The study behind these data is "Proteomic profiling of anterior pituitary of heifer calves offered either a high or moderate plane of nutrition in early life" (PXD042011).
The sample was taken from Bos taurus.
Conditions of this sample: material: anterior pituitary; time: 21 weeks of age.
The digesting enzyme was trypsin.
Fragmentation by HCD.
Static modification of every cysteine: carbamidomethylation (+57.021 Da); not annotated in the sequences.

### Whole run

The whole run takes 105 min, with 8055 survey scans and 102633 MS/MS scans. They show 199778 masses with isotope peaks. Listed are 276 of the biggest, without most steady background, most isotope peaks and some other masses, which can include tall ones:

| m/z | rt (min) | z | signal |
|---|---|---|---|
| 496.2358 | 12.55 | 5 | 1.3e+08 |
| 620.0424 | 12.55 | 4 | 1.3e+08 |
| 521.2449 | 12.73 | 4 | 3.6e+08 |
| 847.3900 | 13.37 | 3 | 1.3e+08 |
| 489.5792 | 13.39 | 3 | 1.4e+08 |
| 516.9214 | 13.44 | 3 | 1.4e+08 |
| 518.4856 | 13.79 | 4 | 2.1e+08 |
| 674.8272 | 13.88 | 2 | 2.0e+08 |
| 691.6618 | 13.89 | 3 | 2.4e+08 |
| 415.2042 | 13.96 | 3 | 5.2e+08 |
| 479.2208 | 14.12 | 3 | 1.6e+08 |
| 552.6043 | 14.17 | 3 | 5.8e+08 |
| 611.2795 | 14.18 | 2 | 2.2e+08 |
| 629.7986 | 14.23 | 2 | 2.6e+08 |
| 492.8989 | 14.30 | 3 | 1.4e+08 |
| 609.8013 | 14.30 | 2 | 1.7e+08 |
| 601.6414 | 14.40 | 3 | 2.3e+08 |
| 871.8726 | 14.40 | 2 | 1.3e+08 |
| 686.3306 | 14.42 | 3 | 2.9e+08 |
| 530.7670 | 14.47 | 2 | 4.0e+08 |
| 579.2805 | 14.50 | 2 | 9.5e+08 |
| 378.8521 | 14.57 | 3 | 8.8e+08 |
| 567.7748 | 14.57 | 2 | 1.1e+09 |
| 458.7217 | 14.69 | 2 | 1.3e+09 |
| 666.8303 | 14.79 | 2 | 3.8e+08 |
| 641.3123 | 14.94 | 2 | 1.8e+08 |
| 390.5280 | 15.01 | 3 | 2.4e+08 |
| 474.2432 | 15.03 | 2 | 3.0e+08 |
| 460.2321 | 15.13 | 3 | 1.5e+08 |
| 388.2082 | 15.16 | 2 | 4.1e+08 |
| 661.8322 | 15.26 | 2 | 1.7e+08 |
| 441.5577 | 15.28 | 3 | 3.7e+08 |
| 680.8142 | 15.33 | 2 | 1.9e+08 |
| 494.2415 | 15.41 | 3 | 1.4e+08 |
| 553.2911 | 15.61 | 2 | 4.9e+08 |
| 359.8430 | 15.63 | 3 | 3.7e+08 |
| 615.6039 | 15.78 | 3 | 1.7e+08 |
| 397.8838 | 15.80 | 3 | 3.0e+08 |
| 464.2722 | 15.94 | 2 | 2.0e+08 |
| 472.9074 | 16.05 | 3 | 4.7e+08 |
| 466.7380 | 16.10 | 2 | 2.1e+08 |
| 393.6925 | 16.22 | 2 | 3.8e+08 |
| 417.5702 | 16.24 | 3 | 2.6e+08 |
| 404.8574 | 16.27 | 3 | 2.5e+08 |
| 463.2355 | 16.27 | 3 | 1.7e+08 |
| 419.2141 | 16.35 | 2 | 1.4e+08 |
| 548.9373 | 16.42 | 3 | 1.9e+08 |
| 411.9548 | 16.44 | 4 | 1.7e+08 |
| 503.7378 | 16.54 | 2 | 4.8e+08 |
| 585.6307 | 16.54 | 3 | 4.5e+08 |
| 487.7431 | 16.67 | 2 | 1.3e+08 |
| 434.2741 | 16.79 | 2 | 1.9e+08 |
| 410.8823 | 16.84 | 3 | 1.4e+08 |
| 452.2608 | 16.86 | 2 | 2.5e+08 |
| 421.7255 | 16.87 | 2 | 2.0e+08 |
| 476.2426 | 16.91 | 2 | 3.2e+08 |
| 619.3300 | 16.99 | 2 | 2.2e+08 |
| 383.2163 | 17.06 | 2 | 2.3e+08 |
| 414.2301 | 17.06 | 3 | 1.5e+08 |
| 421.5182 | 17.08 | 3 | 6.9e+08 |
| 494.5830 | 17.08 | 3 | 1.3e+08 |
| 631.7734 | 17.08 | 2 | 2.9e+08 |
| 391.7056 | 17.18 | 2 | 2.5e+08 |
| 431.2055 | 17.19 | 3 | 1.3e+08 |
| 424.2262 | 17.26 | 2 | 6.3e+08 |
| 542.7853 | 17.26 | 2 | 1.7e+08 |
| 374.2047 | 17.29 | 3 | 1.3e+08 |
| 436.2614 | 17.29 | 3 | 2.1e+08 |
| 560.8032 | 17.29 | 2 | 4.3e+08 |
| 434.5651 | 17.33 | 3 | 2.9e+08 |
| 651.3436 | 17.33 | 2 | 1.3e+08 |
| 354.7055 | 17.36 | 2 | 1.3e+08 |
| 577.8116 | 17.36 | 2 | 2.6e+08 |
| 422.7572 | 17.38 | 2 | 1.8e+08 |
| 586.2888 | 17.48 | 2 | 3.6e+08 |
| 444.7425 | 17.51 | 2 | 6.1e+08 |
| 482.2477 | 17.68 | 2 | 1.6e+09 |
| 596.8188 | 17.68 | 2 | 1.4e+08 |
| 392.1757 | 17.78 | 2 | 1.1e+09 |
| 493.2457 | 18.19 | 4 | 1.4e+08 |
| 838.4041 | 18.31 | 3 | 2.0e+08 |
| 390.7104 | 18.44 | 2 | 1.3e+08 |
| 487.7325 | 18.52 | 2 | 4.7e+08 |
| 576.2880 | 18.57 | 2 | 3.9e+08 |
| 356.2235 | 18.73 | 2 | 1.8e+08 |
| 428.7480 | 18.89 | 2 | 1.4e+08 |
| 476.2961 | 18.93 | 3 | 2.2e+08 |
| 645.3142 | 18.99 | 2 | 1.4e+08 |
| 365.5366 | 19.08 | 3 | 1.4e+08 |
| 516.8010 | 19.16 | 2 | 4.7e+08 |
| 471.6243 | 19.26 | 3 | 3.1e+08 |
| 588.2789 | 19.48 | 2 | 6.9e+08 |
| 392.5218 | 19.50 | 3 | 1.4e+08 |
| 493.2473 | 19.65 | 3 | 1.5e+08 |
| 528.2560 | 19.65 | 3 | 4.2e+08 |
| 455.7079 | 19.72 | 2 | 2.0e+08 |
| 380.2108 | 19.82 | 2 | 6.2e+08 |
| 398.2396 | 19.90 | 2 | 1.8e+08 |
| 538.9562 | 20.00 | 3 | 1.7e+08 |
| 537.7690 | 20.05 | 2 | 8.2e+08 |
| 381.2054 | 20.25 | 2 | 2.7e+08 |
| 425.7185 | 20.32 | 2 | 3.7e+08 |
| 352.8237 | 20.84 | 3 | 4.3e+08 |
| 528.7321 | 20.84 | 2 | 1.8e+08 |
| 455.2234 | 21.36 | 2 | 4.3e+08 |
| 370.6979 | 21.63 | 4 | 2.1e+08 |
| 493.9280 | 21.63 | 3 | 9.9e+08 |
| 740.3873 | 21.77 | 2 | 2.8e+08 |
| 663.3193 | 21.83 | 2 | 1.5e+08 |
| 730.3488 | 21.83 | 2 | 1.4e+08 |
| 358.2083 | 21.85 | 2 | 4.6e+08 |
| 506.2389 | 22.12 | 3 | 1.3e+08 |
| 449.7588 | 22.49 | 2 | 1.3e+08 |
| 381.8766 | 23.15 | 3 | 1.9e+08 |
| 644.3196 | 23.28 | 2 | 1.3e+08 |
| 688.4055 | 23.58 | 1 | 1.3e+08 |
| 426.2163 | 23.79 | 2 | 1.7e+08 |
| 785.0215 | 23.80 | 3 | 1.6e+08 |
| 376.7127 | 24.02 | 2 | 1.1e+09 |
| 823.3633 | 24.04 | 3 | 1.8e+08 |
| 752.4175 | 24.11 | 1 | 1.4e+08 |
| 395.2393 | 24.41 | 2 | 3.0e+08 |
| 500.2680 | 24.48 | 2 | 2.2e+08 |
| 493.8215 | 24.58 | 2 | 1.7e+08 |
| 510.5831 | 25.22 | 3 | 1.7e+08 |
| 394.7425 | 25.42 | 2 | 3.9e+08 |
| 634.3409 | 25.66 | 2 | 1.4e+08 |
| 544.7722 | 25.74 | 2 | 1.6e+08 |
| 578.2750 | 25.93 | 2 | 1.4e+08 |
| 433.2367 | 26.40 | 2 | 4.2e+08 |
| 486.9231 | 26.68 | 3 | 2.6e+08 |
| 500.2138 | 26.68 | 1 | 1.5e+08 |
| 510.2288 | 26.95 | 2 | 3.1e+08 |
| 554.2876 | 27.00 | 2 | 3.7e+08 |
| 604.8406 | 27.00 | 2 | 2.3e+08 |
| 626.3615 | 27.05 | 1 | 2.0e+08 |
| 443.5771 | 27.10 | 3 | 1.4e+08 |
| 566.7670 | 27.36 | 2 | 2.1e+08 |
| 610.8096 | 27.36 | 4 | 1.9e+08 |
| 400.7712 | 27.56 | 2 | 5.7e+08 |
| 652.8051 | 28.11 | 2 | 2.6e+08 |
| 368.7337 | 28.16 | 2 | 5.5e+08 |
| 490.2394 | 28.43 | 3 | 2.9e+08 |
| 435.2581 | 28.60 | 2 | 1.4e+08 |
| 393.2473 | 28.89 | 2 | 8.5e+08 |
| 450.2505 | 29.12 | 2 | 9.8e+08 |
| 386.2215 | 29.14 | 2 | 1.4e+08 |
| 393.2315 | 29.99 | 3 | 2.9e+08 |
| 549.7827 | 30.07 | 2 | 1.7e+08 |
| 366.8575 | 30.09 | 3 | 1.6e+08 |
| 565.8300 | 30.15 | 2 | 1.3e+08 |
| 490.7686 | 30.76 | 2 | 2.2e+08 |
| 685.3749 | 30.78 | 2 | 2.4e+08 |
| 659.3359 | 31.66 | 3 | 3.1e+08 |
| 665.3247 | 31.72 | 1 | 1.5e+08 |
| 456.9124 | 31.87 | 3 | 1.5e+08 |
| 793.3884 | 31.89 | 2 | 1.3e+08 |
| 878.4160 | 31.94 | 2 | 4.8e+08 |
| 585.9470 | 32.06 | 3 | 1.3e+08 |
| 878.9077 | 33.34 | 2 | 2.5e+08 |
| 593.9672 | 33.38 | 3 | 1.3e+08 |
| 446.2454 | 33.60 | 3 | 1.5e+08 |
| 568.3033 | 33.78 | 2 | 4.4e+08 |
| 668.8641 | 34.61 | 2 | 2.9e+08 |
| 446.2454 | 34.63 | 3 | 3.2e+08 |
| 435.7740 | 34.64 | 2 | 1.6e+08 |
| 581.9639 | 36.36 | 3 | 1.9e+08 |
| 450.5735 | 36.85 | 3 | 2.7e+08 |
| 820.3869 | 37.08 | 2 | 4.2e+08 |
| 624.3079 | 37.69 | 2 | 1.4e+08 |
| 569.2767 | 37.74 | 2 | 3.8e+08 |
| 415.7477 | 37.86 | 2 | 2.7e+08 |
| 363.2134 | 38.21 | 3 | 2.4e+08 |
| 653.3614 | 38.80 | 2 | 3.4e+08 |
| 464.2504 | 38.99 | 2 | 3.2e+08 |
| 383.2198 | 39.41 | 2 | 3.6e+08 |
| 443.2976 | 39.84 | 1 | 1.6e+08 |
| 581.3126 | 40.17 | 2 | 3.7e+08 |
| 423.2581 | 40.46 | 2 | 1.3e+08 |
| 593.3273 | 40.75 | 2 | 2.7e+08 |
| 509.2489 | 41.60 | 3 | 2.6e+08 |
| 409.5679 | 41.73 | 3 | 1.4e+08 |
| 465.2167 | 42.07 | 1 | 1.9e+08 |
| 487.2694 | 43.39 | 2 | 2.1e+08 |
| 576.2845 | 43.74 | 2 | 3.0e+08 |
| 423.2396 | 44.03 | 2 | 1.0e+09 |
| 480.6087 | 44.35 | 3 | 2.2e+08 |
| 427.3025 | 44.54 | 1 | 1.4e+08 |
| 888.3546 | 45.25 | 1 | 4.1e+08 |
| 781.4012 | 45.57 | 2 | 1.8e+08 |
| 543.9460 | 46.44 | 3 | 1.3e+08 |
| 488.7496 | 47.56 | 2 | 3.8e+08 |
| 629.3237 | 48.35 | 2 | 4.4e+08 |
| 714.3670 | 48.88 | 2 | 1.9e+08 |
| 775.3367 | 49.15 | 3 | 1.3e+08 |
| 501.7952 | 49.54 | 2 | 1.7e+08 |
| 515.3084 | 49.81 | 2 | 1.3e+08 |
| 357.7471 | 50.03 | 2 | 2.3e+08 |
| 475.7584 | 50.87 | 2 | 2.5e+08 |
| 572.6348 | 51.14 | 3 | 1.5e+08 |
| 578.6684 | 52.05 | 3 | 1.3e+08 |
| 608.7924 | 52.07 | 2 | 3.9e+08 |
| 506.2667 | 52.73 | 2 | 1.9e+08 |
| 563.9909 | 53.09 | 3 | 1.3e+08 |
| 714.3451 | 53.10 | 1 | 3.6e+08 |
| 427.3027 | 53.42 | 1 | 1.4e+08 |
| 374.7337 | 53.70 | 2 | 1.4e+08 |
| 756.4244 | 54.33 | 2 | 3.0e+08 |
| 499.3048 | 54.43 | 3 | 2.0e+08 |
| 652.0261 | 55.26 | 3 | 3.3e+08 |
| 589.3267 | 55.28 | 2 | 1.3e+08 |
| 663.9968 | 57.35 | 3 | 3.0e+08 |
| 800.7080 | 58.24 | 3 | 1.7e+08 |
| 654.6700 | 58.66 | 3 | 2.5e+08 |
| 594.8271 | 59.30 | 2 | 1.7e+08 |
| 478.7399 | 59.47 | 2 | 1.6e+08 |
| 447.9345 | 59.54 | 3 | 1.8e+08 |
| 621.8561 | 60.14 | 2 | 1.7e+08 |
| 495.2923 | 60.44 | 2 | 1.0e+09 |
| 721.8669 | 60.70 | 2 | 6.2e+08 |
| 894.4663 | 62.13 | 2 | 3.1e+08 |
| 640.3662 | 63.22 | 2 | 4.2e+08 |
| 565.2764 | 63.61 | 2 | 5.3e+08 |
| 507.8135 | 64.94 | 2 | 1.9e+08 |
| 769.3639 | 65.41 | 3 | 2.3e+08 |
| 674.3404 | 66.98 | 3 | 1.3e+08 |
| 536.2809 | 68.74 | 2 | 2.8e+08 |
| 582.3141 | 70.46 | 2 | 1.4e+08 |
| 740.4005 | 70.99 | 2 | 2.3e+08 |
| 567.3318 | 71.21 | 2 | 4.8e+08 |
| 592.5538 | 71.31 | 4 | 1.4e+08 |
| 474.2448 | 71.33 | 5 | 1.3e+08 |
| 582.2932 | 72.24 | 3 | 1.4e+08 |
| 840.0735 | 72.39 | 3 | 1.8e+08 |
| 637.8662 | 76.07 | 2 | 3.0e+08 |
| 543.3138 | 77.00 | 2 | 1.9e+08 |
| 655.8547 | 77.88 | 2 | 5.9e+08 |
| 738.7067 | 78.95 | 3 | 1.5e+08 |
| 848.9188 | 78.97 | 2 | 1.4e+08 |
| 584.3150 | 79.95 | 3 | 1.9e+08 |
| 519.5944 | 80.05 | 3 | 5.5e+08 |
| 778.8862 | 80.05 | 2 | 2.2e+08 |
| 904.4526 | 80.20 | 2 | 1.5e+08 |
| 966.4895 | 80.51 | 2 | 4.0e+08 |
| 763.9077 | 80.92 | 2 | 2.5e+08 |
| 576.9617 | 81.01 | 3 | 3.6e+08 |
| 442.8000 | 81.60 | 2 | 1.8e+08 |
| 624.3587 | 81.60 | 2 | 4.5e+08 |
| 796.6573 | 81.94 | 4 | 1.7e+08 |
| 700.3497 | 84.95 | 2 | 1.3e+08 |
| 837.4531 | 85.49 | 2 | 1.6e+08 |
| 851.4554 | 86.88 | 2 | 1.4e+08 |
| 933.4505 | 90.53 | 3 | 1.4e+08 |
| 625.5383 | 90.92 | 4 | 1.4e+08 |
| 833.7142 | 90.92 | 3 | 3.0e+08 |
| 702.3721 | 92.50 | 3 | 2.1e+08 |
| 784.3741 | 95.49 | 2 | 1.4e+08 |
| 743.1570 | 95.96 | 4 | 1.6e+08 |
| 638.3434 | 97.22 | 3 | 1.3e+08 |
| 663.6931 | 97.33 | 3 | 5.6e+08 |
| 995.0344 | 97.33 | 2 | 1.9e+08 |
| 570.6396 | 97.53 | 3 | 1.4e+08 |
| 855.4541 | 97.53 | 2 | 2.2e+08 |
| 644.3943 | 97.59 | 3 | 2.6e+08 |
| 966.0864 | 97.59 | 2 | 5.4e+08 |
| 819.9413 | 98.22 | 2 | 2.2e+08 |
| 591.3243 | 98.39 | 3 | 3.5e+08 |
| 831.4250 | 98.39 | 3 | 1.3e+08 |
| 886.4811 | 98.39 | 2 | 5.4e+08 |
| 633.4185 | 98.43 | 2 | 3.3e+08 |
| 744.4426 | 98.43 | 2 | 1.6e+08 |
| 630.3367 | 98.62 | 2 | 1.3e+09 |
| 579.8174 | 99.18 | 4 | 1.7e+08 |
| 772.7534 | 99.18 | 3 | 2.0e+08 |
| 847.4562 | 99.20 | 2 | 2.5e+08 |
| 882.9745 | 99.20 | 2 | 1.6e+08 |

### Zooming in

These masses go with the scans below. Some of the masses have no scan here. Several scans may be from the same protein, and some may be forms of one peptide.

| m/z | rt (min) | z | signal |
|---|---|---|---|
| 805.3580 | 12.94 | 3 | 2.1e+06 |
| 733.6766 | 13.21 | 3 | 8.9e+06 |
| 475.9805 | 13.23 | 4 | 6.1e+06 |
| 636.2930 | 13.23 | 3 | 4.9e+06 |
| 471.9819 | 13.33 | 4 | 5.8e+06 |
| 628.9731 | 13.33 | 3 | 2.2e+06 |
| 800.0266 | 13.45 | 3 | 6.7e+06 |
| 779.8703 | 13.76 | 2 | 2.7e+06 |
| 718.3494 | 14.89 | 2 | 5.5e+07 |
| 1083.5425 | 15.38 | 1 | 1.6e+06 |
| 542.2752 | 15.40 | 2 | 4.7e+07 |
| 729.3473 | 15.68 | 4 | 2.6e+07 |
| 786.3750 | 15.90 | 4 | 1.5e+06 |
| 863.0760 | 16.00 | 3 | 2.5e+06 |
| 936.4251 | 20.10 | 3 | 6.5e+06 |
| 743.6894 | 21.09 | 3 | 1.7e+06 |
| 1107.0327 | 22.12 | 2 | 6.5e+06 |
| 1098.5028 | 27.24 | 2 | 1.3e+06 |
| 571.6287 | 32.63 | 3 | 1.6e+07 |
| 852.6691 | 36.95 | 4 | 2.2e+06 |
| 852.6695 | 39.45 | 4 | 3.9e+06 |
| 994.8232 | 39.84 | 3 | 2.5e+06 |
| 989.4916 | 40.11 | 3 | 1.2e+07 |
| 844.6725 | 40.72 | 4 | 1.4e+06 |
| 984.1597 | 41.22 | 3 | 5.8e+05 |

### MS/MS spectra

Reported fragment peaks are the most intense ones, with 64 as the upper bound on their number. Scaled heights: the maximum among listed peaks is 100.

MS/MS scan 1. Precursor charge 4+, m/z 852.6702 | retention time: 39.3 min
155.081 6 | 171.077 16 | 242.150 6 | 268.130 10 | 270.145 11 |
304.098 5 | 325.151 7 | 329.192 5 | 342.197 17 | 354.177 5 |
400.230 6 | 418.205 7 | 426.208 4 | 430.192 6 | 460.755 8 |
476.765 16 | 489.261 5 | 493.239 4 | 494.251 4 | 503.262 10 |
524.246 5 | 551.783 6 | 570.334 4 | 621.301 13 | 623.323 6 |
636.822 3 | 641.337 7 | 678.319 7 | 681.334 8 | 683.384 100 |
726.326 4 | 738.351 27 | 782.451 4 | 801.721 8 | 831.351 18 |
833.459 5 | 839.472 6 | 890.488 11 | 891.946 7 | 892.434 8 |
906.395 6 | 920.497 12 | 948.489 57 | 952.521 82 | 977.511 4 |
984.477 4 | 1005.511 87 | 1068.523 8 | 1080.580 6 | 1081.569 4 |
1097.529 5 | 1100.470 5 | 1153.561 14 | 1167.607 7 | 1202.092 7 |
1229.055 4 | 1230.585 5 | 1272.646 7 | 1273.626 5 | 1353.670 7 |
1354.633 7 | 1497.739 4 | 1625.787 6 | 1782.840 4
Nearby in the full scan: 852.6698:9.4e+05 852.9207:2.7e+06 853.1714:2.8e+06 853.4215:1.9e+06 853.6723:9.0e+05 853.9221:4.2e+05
Peptide candidates: {"DGPRGPTGPIGPP[+15.9949]GP[+15.9949]AGQP[+15.9949]GDKGESGAP[+15.9949]GVP[+15.9949]GIAGPR": "55%"}
Annotated peaks: 329.192: y3, 400.230: y4, 570.334: y6, 683.384: y7, 342.197: y7^2, 782.451: y8, 839.472: y9, 952.521: y10, 476.765: y10^2, 1080.580: y12, 1167.607: y13, 1353.670: y15, 1068.523: y23^2, 1153.561: y25^2, 1202.092: y26^2, 801.721: y26^3, 1230.585: y27^2, 426.208: b4, 681.334: b7, 738.351: b8, 418.205: b9^2, 948.489: b10, 1005.511: b11, 503.262: b11^2, 551.783: b12^2, 1272.646: b14, 636.822: b14^2, 494.251: b11-H2O^2, 1354.633: b30-NH3^2, 920.497: a10, 977.511: a11, 155.081: int(GP), 171.077: int(P[+15.9949]G), 242.150: int(GIA), 268.130: int(GPP[+15.9949]), 270.145: int(P[+15.9949]GV), 325.151: int(GPP[+15.9949]G), 430.192: int(DKGE)

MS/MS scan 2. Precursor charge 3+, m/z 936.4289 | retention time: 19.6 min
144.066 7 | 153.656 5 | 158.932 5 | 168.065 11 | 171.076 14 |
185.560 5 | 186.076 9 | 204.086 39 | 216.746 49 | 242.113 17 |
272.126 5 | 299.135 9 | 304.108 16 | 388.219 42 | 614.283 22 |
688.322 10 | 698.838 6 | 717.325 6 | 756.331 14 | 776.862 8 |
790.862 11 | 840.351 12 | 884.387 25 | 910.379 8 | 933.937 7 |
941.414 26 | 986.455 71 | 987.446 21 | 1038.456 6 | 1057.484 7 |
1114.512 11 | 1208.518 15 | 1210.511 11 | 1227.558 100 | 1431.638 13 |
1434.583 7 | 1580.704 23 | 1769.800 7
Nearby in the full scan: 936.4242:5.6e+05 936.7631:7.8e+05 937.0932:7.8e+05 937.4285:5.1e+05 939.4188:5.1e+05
Peptide candidates: {"GGP[+15.9949]GERGEQGPP[+15.9949]GPAGFP[+15.9949]GAP[+15.9949]GQNGEP[+15.9949]GAK": "35%"}
Annotated peaks: 388.219: y4, 688.322: y7, 986.455: y10, 1057.484: y11, 1114.512: y12, 1227.558: y13, 614.283: y13^2, 1431.638: y15, 1769.800: y19, 933.937: y20^2, 756.331: b8, 884.387: b9, 941.414: b10, 1038.456: b11, 1208.518: b13, 717.325: b16^2, 1580.704: b17, 790.862: b17^2, 1210.511: b26^2, 987.446: b22-H2O^2, 171.076: int(GP[+15.9949]), 242.113: int(P[+15.9949]GA), 299.135: int(P[+15.9949]GQ)

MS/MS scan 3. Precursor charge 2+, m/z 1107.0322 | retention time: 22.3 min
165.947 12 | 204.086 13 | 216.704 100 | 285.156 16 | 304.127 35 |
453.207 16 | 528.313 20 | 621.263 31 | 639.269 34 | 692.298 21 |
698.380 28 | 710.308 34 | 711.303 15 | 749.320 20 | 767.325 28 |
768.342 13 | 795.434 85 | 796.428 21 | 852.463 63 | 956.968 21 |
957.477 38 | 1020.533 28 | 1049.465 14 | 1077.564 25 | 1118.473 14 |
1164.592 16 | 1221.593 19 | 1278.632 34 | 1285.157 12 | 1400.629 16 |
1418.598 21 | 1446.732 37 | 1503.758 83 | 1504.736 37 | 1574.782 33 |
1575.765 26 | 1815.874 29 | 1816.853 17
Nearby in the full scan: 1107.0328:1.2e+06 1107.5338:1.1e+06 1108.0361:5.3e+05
Peptide candidates: {"GEGGPP[+15.9949]GAAGPAGGSGPAGPP[+15.9949]GPQGVK": "70%"}
Annotated peaks: 528.313: y5, 698.380: y7, 795.434: y8, 852.463: y9, 1020.533: y11, 1077.564: y12, 1164.592: y13, 1278.632: y15, 1446.732: y17, 1503.758: y18, 1574.782: y19, 1815.874: y22, 956.968: y23^2, 639.269: b8, 710.308: b9, 767.325: b10, 1049.465: b14, 621.263: b8-H2O, 692.298: b9-H2O, 749.320: b10-H2O, 1118.473: b15-H2O, 1400.629: b19-H2O, 285.156: int(QGV), 453.207: int(P[+15.9949]GPQG), 957.477: y23^2 13C

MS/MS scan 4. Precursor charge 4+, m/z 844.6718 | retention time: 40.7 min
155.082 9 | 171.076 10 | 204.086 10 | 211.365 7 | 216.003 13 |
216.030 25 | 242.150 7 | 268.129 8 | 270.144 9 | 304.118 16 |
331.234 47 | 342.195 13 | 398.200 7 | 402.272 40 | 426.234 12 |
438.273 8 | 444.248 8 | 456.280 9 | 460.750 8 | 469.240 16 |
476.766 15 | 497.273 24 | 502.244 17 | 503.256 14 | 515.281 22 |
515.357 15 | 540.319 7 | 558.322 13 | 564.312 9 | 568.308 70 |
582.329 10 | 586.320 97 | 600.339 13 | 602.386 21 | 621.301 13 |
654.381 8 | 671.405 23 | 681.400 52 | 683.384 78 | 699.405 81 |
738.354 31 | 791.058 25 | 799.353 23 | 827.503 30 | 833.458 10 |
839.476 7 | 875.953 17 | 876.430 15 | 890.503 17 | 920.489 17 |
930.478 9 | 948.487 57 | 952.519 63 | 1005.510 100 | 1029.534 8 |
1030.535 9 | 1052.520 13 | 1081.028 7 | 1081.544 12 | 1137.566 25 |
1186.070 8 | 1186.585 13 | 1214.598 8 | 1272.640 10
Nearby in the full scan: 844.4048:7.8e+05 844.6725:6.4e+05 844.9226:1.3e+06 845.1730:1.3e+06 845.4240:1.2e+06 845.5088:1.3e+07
Peptide candidates: {"DGPRGPTGPIGPP[+15.9949]GPAGQPGDKGESGAP[+15.9949]GVP[+15.9949]GIAGPR": "30%", "DGPRGPTGPIGPP[+15.9949]GPAGQPGDKGESGAP[+15.9949]GVPGIAGP[+15.9949]R": "5%"}
Annotated peaks (best match): 683.384: y7, 342.195: y7^2, 839.476: y9, 952.519: y10, 476.766: y10^2, 875.953: y19^2, 1052.520: y23^2, 1081.028: y24^2, 1137.566: y25^2, 1186.070: y26^2, 791.058: y26^3, 1214.598: y27^2, 738.354: b8, 948.487: b10, 1005.510: b11, 503.256: b11^2, 1272.640: b14, 930.478: b10-H2O, 920.489: a10, 242.150: int(GIA), 268.129: int(GPP[+15.9949]), 270.144: int(P[+15.9949]GV), 398.200: int(PGDK)

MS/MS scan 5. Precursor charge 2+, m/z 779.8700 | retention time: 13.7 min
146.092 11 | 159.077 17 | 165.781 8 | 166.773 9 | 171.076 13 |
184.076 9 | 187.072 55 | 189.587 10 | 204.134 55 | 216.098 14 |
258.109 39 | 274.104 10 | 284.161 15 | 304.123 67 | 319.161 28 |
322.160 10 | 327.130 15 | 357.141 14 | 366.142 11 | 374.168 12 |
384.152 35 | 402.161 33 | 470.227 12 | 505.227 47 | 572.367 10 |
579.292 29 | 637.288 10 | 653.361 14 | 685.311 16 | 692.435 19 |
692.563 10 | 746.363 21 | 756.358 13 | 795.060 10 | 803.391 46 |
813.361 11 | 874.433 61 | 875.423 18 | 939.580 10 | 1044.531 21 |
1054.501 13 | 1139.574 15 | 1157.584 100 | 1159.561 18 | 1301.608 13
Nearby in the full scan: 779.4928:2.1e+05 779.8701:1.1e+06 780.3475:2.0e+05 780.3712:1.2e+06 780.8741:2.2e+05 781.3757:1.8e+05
Peptide candidates: {"GEAGSP[+15.9949]GIAGP[+15.9949]KGEDGK": "75%"}
Annotated peaks: 204.134: y2, 319.161: y3, 505.227: y5, 746.363: y7, 803.391: y8, 874.433: y9, 1044.531: y11, 1157.584: y12, 579.292: y12^2, 1301.608: y14, 187.072: b2, 258.109: b3, 402.161: b5, 685.311: b8, 756.358: b9, 813.361: b10, 1054.501: b12, 1139.574: y12-H2O, 384.152: b5-H2O, 159.077: a2, 374.168: a5, 171.076: int(P[+15.9949]G), 216.098: int(AGS), 284.161: int(P[+15.9949]GI)

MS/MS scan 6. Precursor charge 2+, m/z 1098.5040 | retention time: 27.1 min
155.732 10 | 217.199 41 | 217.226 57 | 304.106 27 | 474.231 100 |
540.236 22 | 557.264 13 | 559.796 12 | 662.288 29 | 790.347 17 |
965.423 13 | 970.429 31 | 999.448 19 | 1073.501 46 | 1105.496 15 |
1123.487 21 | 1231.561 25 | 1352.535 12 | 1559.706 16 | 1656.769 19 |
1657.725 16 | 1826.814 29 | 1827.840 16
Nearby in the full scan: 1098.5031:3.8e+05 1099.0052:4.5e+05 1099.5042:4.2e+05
Peptide candidates: {"GAAGP[+15.9949]P[+15.9949]GPP[+15.9949]GSAGTP[+15.9949]GLQGMP[+15.9949]GER": "40%"}
Annotated peaks: 474.231: y4, 662.288: y6, 790.347: y7, 1073.501: y10, 1231.561: y12, 1559.706: y16, 1656.769: y17, 1826.814: y19, 970.429: y20^2, 540.236: b7, 965.423: b12, 1123.487: b14, 1105.496: b14-H2O

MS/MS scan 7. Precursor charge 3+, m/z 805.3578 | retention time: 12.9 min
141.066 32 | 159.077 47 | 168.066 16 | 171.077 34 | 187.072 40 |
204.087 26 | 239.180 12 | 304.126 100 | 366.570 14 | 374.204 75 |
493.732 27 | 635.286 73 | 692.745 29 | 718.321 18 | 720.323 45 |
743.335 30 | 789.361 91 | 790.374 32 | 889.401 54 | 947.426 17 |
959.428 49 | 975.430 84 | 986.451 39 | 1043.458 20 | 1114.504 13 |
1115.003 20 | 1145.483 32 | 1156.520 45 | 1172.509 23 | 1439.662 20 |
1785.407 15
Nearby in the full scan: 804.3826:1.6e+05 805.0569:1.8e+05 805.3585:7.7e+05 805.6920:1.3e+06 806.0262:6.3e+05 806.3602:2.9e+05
Peptide candidates: {"GEP[+15.9949]GPQGHAGAP[+15.9949]GP[+15.9949]P[+15.9949]GPP[+15.9949]GSNGSP[+15.9949]GGK": "35%"}
Annotated peaks: 374.204: y4, 889.401: y10, 986.451: y11, 493.732: y11^2, 1156.520: y13, 635.286: y14^2, 720.323: y16^2, 1114.504: y25^2, 743.335: y25^3, 187.072: b2, 975.430: b11, 1145.483: b13, 159.077: a2, 171.077: int(P[+15.9949]G), 1115.003: y25^2 13C

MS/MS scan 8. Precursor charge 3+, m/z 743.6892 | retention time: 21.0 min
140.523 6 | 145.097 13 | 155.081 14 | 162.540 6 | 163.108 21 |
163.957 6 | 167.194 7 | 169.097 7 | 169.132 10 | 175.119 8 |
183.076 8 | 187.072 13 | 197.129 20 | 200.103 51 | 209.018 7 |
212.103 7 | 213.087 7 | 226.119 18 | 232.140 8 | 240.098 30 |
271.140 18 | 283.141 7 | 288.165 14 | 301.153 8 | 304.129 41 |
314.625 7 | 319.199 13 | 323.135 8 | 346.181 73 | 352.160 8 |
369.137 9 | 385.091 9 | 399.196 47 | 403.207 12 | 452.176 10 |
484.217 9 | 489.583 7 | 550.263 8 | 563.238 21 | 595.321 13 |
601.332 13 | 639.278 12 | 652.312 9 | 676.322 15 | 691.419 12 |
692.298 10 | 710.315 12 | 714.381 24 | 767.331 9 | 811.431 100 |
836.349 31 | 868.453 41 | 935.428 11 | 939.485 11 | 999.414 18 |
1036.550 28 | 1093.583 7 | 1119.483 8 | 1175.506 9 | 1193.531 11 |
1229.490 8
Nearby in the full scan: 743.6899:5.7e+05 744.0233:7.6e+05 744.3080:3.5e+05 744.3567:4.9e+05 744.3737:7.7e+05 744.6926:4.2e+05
Peptide candidates: no confident match

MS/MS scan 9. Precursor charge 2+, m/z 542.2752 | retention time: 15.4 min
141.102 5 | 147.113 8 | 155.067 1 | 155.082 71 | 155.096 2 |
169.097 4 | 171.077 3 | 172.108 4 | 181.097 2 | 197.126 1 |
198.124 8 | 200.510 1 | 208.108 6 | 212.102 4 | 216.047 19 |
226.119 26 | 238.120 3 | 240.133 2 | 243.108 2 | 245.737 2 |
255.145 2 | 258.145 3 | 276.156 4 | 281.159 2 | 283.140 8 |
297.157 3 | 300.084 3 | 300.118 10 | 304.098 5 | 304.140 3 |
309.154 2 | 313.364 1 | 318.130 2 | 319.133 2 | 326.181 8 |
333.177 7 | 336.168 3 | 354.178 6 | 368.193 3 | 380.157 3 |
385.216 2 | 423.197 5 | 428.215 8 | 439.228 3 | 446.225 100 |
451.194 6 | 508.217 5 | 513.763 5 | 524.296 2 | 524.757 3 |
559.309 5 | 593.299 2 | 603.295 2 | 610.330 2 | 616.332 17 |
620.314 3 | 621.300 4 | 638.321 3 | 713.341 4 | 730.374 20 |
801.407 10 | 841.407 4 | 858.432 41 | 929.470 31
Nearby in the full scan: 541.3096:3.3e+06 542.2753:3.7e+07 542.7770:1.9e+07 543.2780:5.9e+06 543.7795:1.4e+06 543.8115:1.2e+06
Peptide candidates: {"GPAGANGLP[+15.9949]GEK": "90%"}
Annotated peaks: 147.113: y1, 276.156: y2, 333.177: y3, 446.225: y4, 559.309: y5, 616.332: y6, 730.374: y7, 801.407: y8, 858.432: y9, 929.470: y10, 513.763: y11^2, 155.082: b2, 226.119: b3, 283.140: b4, 354.178: b5, 638.321: b8, 258.145: y2-H2O, 428.215: y4-H2O, 713.341: y7-NH3, 841.407: y9-NH3, 208.108: b3-H2O, 336.168: b5-H2O, 451.194: b6-NH3, 508.217: b7-NH3, 620.314: b8-H2O, 621.300: b8-NH3, 198.124: a3, 255.145: a4, 326.181: a5, 610.330: a8, 141.102: int(PA-CO), 169.097: int(PA), 171.077: int(P[+15.9949]G), 243.108: int(GAN), 297.157: int(PAGA), 300.118: int(P[+15.9949]GE)

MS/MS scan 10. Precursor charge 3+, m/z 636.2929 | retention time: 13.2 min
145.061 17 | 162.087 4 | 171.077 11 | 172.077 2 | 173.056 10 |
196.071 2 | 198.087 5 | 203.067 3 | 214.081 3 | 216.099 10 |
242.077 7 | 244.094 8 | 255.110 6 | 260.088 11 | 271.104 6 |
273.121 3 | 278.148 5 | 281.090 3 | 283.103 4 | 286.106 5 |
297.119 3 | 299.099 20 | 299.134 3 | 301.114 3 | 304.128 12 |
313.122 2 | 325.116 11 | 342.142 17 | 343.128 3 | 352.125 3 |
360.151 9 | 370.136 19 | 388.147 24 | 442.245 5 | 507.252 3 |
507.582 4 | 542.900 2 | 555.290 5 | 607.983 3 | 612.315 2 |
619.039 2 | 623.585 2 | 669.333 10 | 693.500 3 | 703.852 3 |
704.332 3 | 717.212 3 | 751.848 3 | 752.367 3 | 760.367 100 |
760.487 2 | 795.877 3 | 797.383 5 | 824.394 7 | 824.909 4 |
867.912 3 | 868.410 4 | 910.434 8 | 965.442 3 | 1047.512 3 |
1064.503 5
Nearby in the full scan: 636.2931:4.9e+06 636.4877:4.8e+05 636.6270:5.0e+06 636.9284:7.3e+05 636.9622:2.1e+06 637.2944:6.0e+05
Peptide candidates: {"GDSGAP[+15.9949]GERGPP[+15.9949]GAGGP[+15.9949]P[+15.9949]GPR": "65%", "GDSGAP[+15.9949]GERGPP[+15.9949]GAGGPP[+15.9949]GP[+15.9949]R": "5%"}
Annotated peaks (best match): 442.245: y4, 555.290: y5, 278.148: y5^2, 612.315: y6, 669.333: y7, 797.383: y9, 910.434: y10, 1064.503: y12, 703.852: y15^2, 760.367: y16^2, 795.877: y17^2, 824.394: y18^2, 867.912: y19^2, 173.056: b2, 260.088: b3, 388.147: b5, 751.848: y16-NH3^2, 242.077: b3-H2O, 299.099: b4-H2O, 370.136: b5-H2O, 145.061: a2, 360.151: a5, 171.077: int(P[+15.9949]G), 198.087: int(SGA-H2O), 203.067: int(DS), 216.099: int(SGA), 299.134: int(GAP[+15.9949]G), 868.410: y19^2 13C

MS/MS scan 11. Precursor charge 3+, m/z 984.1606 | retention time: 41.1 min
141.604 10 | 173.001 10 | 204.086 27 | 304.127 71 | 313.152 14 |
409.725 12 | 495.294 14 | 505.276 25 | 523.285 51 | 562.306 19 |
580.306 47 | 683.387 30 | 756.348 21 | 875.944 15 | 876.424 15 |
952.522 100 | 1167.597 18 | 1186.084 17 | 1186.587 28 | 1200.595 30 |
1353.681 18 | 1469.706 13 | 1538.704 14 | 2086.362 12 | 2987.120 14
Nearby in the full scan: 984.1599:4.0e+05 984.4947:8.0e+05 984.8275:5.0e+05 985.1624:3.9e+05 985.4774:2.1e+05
Peptide candidates: {"GPTGPIGPP[+15.9949]GPAGQPGDKGESGAP[+15.9949]GVP[+15.9949]GIAGPR": "30%"}
Annotated peaks: 683.387: y7, 952.522: y10, 1167.597: y13, 1353.681: y15, 875.944: y19^2, 1186.084: y26^2, 313.152: b4, 523.285: b6, 580.306: b7, 1200.595: b14, 1469.706: b17, 505.276: b6-H2O, 562.306: b7-H2O, 495.294: a6, 1186.587: y26^2 13C

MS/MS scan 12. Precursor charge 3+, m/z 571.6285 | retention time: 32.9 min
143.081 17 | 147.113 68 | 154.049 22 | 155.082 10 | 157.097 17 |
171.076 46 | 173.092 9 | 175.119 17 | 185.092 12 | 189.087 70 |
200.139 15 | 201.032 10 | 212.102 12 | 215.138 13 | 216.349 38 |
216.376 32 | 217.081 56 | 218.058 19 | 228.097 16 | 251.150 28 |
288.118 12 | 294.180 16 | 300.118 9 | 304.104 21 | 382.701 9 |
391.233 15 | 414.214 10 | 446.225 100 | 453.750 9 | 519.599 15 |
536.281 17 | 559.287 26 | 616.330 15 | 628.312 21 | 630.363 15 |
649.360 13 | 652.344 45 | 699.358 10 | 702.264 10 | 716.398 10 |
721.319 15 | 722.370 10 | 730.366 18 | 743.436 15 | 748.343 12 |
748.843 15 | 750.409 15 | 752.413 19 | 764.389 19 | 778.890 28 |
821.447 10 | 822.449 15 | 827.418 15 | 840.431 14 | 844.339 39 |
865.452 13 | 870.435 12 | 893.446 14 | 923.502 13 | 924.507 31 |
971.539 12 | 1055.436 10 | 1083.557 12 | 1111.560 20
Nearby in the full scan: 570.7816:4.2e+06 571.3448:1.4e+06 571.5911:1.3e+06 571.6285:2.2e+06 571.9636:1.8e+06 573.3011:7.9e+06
Peptide candidates: {"GVP[+15.9949]GFRGPAGANGLP[+15.9949]GEK": "40%"}
Annotated peaks: 147.113: y1, 446.225: y4, 616.330: y6, 730.366: y7, 722.370: y15^2, 778.890: y16^2, 519.599: y16^3, 157.097: b2, 300.118: int(P[+15.9949]GE)

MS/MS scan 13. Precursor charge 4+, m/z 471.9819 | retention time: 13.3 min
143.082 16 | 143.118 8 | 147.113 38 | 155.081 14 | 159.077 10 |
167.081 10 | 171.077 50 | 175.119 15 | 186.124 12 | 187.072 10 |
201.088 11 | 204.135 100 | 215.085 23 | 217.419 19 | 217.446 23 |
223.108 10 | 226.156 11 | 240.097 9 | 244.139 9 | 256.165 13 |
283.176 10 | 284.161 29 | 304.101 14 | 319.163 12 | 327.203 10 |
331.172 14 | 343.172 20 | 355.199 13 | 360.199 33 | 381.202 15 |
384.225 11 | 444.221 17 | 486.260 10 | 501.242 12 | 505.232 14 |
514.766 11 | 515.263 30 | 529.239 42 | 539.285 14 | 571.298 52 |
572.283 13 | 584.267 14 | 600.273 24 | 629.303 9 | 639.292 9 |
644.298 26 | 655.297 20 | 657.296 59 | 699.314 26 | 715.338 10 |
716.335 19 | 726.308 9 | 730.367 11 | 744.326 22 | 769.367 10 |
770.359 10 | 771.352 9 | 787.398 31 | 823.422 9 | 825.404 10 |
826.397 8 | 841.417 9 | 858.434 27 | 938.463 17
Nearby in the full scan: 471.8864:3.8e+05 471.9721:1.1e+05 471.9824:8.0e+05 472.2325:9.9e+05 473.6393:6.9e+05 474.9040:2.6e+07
Peptide candidates: {"GERGEAGSP[+15.9949]GIAGPKGEDGK": "90%"}
Annotated peaks: 147.113: y1, 204.135: y2, 319.163: y3, 505.232: y5, 730.367: y7, 787.398: y8, 858.434: y9, 486.260: y10^2, 514.766: y11^2, 571.298: y12^2, 381.202: y12^3, 187.072: b2, 343.172: b3, 529.239: b5, 600.273: b6, 657.296: b7, 744.326: b8, 186.124: y2-H2O, 770.359: y8-NH3, 841.417: y9-NH3, 639.292: b7-H2O, 726.308: b8-H2O, 159.077: a2, 501.242: a5, 572.283: a6, 629.303: a7, 716.335: a8, 143.082: int(P[+15.9949]G-CO), 155.081: int(GP), 171.077: int(P[+15.9949]G), 201.088: int(EA), 226.156: int(PK), 283.176: int(GPK), 284.161: int(P[+15.9949]GI), 355.199: int(P[+15.9949]GIA), 584.267: int(PKGEDG)

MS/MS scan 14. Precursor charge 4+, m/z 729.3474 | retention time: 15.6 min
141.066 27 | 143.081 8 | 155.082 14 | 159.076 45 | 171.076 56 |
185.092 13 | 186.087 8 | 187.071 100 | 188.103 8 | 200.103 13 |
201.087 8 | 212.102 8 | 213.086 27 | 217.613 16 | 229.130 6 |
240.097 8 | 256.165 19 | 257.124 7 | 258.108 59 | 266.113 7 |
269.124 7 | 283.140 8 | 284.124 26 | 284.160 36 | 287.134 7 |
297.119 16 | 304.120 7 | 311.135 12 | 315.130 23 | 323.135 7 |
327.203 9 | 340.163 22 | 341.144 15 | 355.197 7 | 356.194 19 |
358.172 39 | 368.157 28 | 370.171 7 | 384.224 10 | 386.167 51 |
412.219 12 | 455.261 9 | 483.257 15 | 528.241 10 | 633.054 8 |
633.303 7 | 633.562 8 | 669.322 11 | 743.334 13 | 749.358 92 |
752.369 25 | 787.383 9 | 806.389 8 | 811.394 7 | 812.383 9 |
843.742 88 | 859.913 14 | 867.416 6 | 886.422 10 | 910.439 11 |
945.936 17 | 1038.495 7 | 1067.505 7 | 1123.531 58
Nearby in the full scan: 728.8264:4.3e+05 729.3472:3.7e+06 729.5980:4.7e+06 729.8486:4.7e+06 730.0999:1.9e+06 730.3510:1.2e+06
Peptide candidates: not identified

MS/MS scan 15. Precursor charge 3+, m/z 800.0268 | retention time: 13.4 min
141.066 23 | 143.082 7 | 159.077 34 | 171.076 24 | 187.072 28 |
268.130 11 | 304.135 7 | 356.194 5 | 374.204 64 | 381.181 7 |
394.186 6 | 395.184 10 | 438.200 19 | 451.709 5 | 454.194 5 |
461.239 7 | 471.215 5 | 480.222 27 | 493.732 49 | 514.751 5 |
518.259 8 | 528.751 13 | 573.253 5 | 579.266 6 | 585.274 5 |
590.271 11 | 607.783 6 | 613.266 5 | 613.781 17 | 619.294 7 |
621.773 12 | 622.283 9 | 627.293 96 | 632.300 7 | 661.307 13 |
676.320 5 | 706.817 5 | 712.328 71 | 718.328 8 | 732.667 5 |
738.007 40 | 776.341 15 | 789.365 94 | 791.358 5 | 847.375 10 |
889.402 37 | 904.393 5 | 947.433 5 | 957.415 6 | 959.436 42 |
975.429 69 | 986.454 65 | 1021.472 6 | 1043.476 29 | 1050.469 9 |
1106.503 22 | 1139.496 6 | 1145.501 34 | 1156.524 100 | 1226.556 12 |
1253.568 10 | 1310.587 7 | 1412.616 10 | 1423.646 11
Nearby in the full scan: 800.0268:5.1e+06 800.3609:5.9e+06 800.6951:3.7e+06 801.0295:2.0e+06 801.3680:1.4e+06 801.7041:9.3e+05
Peptide candidates: {"GEP[+15.9949]GPQGHAGAP[+15.9949]GPP[+15.9949]GPP[+15.9949]GSNGSP[+15.9949]GGK": "70%"}
Annotated peaks: 374.204: y4, 461.239: y5, 518.259: y6, 632.300: y7, 889.402: y10, 986.454: y11, 493.732: y11^2, 1043.476: y12, 1156.524: y13, 1253.568: y14, 627.293: y14^2, 1310.587: y15, 1423.646: y16, 712.328: y16^2, 1021.472: y23^2, 1106.503: y25^2, 738.007: y25^3, 187.072: b2, 454.194: b5, 776.341: b8, 847.375: b9, 904.393: b10, 975.429: b11, 1145.501: b13, 573.253: b13^2, 621.773: b14^2, 1412.616: b16, 706.817: b16^2, 356.194: y4-H2O, 1139.496: y13-NH3, 957.415: b11-H2O, 613.266: b14-NH3^2, 159.077: a2, 947.433: a11, 143.082: int(P[+15.9949]G-CO), 171.076: int(P[+15.9949]G), 268.130: int(P[+15.9949]GP), 394.186: int(QGHA), 438.200: int(P[+15.9949]GPP[+15.9949]G), 590.271: int(P[+15.9949]GPQGH)

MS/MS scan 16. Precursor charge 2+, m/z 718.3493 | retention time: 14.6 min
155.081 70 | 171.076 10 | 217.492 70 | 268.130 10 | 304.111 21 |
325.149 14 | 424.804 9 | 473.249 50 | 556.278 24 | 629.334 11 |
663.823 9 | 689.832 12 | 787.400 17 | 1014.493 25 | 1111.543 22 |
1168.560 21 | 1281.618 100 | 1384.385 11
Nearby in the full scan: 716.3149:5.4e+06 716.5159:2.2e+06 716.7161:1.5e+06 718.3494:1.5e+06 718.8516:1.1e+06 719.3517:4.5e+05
Peptide candidates: {"GPP[+15.9949]GPP[+15.9949]GTNGVP[+15.9949]GQR": "75%"}
Annotated peaks: 473.249: y4, 629.334: y6, 1014.493: y10, 1111.543: y11, 556.278: y11^2, 1168.560: y12, 1281.618: y13, 689.832: y14^2, 155.081: b2, 268.130: b3, 325.149: b4, 171.076: int(P[+15.9949]G)

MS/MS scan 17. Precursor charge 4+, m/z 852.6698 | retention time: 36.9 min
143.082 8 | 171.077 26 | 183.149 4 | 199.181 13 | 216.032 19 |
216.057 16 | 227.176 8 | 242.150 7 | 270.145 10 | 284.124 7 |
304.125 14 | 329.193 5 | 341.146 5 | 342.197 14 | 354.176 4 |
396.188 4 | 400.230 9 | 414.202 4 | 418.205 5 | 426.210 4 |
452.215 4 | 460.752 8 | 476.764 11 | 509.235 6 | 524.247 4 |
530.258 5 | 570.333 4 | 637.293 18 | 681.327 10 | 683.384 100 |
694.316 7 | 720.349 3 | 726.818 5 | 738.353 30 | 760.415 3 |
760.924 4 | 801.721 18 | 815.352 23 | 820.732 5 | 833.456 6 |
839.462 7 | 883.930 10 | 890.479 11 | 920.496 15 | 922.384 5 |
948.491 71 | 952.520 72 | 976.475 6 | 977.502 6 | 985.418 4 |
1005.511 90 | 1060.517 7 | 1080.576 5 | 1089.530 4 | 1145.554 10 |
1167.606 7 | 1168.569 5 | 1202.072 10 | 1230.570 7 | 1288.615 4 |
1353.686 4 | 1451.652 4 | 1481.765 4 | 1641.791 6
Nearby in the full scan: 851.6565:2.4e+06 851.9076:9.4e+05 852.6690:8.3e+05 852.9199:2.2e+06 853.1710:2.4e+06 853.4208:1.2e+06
Peptide candidates: {"DGPRGPTGPIGP[+15.9949]P[+15.9949]GPAGQP[+15.9949]GDKGESGAP[+15.9949]GVP[+15.9949]GIAGPR": "75%"}
Annotated peaks: 329.193: y3, 400.230: y4, 570.333: y6, 683.384: y7, 342.197: y7^2, 839.462: y9, 952.520: y10, 476.764: y10^2, 1080.576: y12, 1167.606: y13, 1353.686: y15, 1481.765: y16, 883.930: y19^2, 976.475: y21^2, 1060.517: y23^2, 1145.554: y25^2, 1202.072: y26^2, 801.721: y26^3, 1230.570: y27^2, 820.732: y27^3, 426.210: b4, 681.327: b7, 738.353: b8, 418.205: b9^2, 948.491: b10, 1005.511: b11, 1288.615: b14, 1641.791: b18, 720.349: b8-H2O, 920.496: a10, 143.082: int(GP[+15.9949]-CO), 171.077: int(GP[+15.9949]), 242.150: int(GIA), 270.145: int(P[+15.9949]GV), 284.124: int(GP[+15.9949]P[+15.9949]), 341.146: int(GP[+15.9949]P[+15.9949]G), 354.176: int(PAGQ), 396.188: int(P[+15.9949]GPAG), 452.215: int(P[+15.9949]P[+15.9949]GPA), 509.235: int(P[+15.9949]P[+15.9949]GPAG), 524.247: int(P[+15.9949]GPAGQ)

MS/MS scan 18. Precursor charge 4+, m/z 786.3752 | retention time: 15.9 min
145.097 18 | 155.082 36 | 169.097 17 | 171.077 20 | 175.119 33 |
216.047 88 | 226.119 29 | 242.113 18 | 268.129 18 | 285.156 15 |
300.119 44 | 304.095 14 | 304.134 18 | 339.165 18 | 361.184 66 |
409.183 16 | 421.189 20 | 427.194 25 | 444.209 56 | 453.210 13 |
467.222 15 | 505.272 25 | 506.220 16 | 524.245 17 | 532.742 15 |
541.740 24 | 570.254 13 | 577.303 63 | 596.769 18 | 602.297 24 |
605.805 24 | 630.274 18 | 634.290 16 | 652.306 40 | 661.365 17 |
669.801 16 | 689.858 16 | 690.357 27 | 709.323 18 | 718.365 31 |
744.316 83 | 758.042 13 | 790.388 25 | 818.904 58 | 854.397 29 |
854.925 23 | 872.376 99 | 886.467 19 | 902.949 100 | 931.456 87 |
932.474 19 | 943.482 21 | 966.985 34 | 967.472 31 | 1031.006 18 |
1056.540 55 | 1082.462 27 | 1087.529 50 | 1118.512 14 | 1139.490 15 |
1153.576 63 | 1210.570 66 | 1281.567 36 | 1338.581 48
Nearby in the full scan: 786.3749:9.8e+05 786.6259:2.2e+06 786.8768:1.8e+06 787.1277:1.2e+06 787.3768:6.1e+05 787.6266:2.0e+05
Peptide candidates: unknown

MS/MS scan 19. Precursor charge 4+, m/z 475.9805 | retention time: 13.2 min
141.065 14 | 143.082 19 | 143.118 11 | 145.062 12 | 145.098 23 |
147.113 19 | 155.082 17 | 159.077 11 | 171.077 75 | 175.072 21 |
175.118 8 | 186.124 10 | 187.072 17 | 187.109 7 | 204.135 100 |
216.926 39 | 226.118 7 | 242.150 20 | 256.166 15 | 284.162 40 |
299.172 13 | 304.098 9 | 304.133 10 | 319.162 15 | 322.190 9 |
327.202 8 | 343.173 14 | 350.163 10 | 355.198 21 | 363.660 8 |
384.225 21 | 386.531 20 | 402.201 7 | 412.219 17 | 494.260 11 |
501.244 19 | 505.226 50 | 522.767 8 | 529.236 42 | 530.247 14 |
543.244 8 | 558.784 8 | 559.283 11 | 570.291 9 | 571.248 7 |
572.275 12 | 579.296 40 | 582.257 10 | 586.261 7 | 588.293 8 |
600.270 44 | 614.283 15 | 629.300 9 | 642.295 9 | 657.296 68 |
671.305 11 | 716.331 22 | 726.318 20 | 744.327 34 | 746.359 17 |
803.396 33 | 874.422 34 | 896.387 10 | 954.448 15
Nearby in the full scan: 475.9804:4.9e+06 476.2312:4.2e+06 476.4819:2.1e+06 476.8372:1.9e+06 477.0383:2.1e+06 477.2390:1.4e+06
Relative to scan 13, the neutral mass is about 15.99 Da heavier. The peaks in common include that scan's b5, b6, b7, b8, y1, y2, y3 and y5. Moved by the same mass, divided by the ion's charge: that scan's y8 to 803.396, y9 to 874.422, y10^2 to 494.260, y11^2 to 522.767, y12^2 to 579.296.
Peptide candidates: {"GERGEAGSP[+15.9949]GIAGP[+15.9949]KGEDGK": "75%"}
Annotated peaks: 147.113: y1, 204.135: y2, 319.162: y3, 505.226: y5, 803.396: y8, 402.201: y8^2, 874.422: y9, 494.260: y10^2, 522.767: y11^2, 579.296: y12^2, 386.531: y12^3, 501.244: y16^3, 187.072: b2, 343.173: b3, 529.236: b5, 600.270: b6, 657.296: b7, 744.327: b8, 186.124: y2-H2O, 187.109: y2-NH3, 570.291: y12-H2O^2, 582.257: b6-H2O, 726.318: b8-H2O, 363.660: b8-H2O^2, 896.387: b10-H2O, 159.077: a2, 572.275: a6, 629.300: a7, 716.331: a8, 143.082: int(P[+15.9949]G-CO), 145.062: int(GS), 171.077: int(P[+15.9949]G), 242.150: int(P[+15.9949]K), 284.162: int(P[+15.9949]GI), 299.172: int(GP[+15.9949]K), 355.198: int(P[+15.9949]GIA), 412.219: int(P[+15.9949]GIAG), 543.244: int(P[+15.9949]KGED)

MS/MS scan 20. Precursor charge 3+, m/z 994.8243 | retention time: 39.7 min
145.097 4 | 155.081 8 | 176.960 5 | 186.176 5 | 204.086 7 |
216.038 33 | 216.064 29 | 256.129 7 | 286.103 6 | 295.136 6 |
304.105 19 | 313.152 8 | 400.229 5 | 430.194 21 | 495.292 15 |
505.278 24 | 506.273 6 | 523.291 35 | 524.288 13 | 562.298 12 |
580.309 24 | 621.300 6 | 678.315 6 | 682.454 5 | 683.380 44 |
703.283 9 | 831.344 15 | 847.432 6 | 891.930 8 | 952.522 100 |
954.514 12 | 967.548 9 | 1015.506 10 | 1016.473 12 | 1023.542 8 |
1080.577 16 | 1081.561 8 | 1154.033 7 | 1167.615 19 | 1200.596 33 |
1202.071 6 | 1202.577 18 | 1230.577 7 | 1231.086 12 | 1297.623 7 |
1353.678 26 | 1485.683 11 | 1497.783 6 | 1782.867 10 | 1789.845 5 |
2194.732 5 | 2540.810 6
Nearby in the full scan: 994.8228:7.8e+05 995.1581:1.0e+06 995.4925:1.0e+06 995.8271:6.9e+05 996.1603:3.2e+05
Peptide candidates: no reliable match

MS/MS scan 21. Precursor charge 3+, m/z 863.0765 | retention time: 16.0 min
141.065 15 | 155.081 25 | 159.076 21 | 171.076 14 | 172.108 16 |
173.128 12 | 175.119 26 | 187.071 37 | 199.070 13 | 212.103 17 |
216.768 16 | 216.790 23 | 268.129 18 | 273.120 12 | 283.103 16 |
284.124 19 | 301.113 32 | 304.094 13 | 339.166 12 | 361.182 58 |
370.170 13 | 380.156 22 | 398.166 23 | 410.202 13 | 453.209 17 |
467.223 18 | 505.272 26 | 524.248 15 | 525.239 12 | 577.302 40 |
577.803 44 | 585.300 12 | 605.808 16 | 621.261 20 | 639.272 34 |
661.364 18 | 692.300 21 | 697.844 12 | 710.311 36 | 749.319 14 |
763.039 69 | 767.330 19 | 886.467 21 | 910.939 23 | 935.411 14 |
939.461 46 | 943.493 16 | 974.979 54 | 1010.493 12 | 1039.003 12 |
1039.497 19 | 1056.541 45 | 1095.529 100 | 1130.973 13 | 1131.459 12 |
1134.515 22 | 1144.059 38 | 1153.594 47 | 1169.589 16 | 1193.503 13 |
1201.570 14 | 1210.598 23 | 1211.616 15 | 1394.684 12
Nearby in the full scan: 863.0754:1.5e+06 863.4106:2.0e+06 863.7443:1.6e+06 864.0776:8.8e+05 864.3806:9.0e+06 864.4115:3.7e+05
Peptide candidates: not identified

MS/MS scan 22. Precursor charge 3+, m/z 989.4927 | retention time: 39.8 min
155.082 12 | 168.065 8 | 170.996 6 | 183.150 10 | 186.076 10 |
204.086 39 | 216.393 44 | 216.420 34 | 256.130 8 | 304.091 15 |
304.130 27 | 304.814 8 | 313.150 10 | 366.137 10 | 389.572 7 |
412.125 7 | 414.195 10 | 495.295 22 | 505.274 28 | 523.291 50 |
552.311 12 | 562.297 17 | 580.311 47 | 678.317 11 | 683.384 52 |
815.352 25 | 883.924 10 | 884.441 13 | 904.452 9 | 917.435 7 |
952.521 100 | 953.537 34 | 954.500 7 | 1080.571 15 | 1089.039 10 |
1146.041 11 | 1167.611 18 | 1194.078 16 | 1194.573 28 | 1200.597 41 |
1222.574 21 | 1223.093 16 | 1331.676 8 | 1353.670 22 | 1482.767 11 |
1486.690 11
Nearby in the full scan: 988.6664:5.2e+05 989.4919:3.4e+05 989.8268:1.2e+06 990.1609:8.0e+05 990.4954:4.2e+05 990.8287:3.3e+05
Peptide candidates: {"GPTGPIGPP[+15.9949]GPAGQP[+15.9949]GDKGESGAP[+15.9949]GVP[+15.9949]GIAGPR": "35%"}
Annotated peaks: 683.384: y7, 952.521: y10, 1080.571: y12, 1167.611: y13, 1353.670: y15, 883.924: y19^2, 1089.039: y24^2, 1194.078: y26^2, 1222.574: y27^2, 904.452: y30^3, 155.082: b2, 256.130: b3, 313.150: b4, 523.291: b6, 580.311: b7, 1200.597: b14, 505.274: b6-H2O, 562.297: b7-H2O, 495.295: a6, 552.311: a7, 414.195: int(P[+15.9949]GDK), 1194.573: y26^2 13C

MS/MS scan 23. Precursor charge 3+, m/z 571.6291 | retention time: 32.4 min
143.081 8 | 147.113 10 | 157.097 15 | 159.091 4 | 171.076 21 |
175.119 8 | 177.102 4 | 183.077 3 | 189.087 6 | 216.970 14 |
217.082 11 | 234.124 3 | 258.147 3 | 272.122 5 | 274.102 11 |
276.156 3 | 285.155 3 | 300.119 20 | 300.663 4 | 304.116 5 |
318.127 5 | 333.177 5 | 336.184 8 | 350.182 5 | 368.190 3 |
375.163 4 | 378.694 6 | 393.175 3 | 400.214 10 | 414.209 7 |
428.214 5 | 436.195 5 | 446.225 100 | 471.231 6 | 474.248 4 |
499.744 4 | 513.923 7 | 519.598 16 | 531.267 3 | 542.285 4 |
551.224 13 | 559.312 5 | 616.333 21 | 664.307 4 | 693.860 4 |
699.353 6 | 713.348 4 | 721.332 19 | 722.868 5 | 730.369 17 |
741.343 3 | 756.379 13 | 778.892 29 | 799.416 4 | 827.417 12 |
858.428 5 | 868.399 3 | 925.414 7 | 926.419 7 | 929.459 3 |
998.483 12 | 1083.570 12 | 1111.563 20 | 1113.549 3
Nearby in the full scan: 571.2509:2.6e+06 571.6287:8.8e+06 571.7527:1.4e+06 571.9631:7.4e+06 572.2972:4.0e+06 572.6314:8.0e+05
Against scan 9, the neutral mass is about 629.33 Da heavier. The peaks in common include that scan's y2, y3, y4, y5, y6, y7, y9 and y10.
Peptide candidates: {"GVP[+15.9949]GFRGPAGANGLP[+15.9949]GEK": "70%"}
Annotated peaks: 147.113: y1, 276.156: y2, 333.177: y3, 446.225: y4, 559.312: y5, 616.333: y6, 730.369: y7, 858.428: y9, 929.459: y10, 542.285: y12^2, 693.860: y14^2, 778.892: y16^2, 519.598: y16^3, 157.097: b2, 258.147: y2-H2O, 428.214: y4-H2O, 713.348: y7-NH3, 285.155: int(NGL), 300.119: int(P[+15.9949]GE), 474.248: int(P[+15.9949]GFR), 531.267: int(P[+15.9949]GFRG)

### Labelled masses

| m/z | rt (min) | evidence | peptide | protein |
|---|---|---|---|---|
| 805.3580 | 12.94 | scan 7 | GEP[+15.9949]GPQGHAGAP[+15.9949]GP[+15.9949]P[+15.9949]GPP[+15.9949]GSNGSP[+15.9949]GGK (only a guess) | a variant or close relative of COL3A1, if the peptide is right |
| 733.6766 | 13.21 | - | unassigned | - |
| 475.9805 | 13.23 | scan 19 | GERGEAGSP[+15.9949]GIAGP[+15.9949]KGEDGK (uncertain) | COL3A1, if the peptide is right |
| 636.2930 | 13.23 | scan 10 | GDSGAP[+15.9949]GERGPP[+15.9949]GAGGP[+15.9949]P[+15.9949]GPR (uncertain) | COL3A1, if the peptide is right |
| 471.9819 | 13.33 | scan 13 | GERGEAGSP[+15.9949]GIAGPKGEDGK | COL3A1 |
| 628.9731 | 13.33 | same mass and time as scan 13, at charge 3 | GERGEAGSP[+15.9949]GIAGPKGEDGK | COL3A1 |
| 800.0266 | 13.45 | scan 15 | GEP[+15.9949]GPQGHAGAP[+15.9949]GPP[+15.9949]GPP[+15.9949]GSNGSP[+15.9949]GGK (uncertain) | a variant or close relative of COL3A1, if the peptide is right |
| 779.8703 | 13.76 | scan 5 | GEAGSP[+15.9949]GIAGP[+15.9949]KGEDGK (uncertain) | COL3A1, if the peptide is right |
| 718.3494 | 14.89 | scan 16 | GPP[+15.9949]GPP[+15.9949]GTNGVP[+15.9949]GQR (uncertain) | COL3A1, if the peptide is right |
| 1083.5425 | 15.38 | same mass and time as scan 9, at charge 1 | GPAGANGLP[+15.9949]GEK | COL3A1 |
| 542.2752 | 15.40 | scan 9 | GPAGANGLP[+15.9949]GEK | COL3A1 |
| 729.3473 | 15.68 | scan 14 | unassigned | - |
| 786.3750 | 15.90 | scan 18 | unassigned | - |
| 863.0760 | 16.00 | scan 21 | unassigned | - |
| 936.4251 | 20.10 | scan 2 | GGP[+15.9949]GERGEQGPP[+15.9949]GPAGFP[+15.9949]GAP[+15.9949]GQNGEP[+15.9949]GAK (only a guess) | COL3A1, if the peptide is right |
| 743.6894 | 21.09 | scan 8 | unassigned | - |
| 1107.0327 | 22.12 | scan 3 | GEGGPP[+15.9949]GAAGPAGGSGPAGPP[+15.9949]GPQGVK (uncertain) | COL3A1, if the peptide is right |
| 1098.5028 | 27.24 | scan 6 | GAAGP[+15.9949]P[+15.9949]GPP[+15.9949]GSAGTP[+15.9949]GLQGMP[+15.9949]GER (only a guess) | COL3A1, if the peptide is right |
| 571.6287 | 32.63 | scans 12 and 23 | GVP[+15.9949]GFRGPAGANGLP[+15.9949]GEK (uncertain) | COL3A1, if the peptide is right |
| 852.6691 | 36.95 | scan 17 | DGPRGPTGPIGP[+15.9949]P[+15.9949]GPAGQP[+15.9949]GDKGESGAP[+15.9949]GVP[+15.9949]GIAGPR (uncertain) | COL3A1, if the peptide is right |
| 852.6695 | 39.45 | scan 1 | DGPRGPTGPIGPP[+15.9949]GP[+15.9949]AGQP[+15.9949]GDKGESGAP[+15.9949]GVP[+15.9949]GIAGPR (uncertain) | COL3A1, if the peptide is right |
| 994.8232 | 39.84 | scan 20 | unassigned | - |
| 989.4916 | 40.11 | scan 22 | GPTGPIGPP[+15.9949]GPAGQP[+15.9949]GDKGESGAP[+15.9949]GVP[+15.9949]GIAGPR (only a guess) | COL3A1, if the peptide is right |
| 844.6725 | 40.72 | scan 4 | DGPRGPTGPIGPP[+15.9949]GPAGQPGDKGESGAP[+15.9949]GVP[+15.9949]GIAGPR (only a guess) | COL3A1, if the peptide is right |
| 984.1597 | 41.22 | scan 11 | GPTGPIGPP[+15.9949]GPAGQPGDKGESGAP[+15.9949]GVP[+15.9949]GIAGPR (only a guess) | COL3A1, if the peptide is right |

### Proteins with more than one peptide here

- Scans 9 and 13: 2 peptides of Collagen alpha-1(III) chain (COL3A1, P04258). These scans cover residues 291-310 and 336-347 of its 1049 residues. Scans 1, 2, 3, 4, 5, 6, 7, 10, 11, 12, 15, 16, 17, 19, 22 and 23 may belong here too.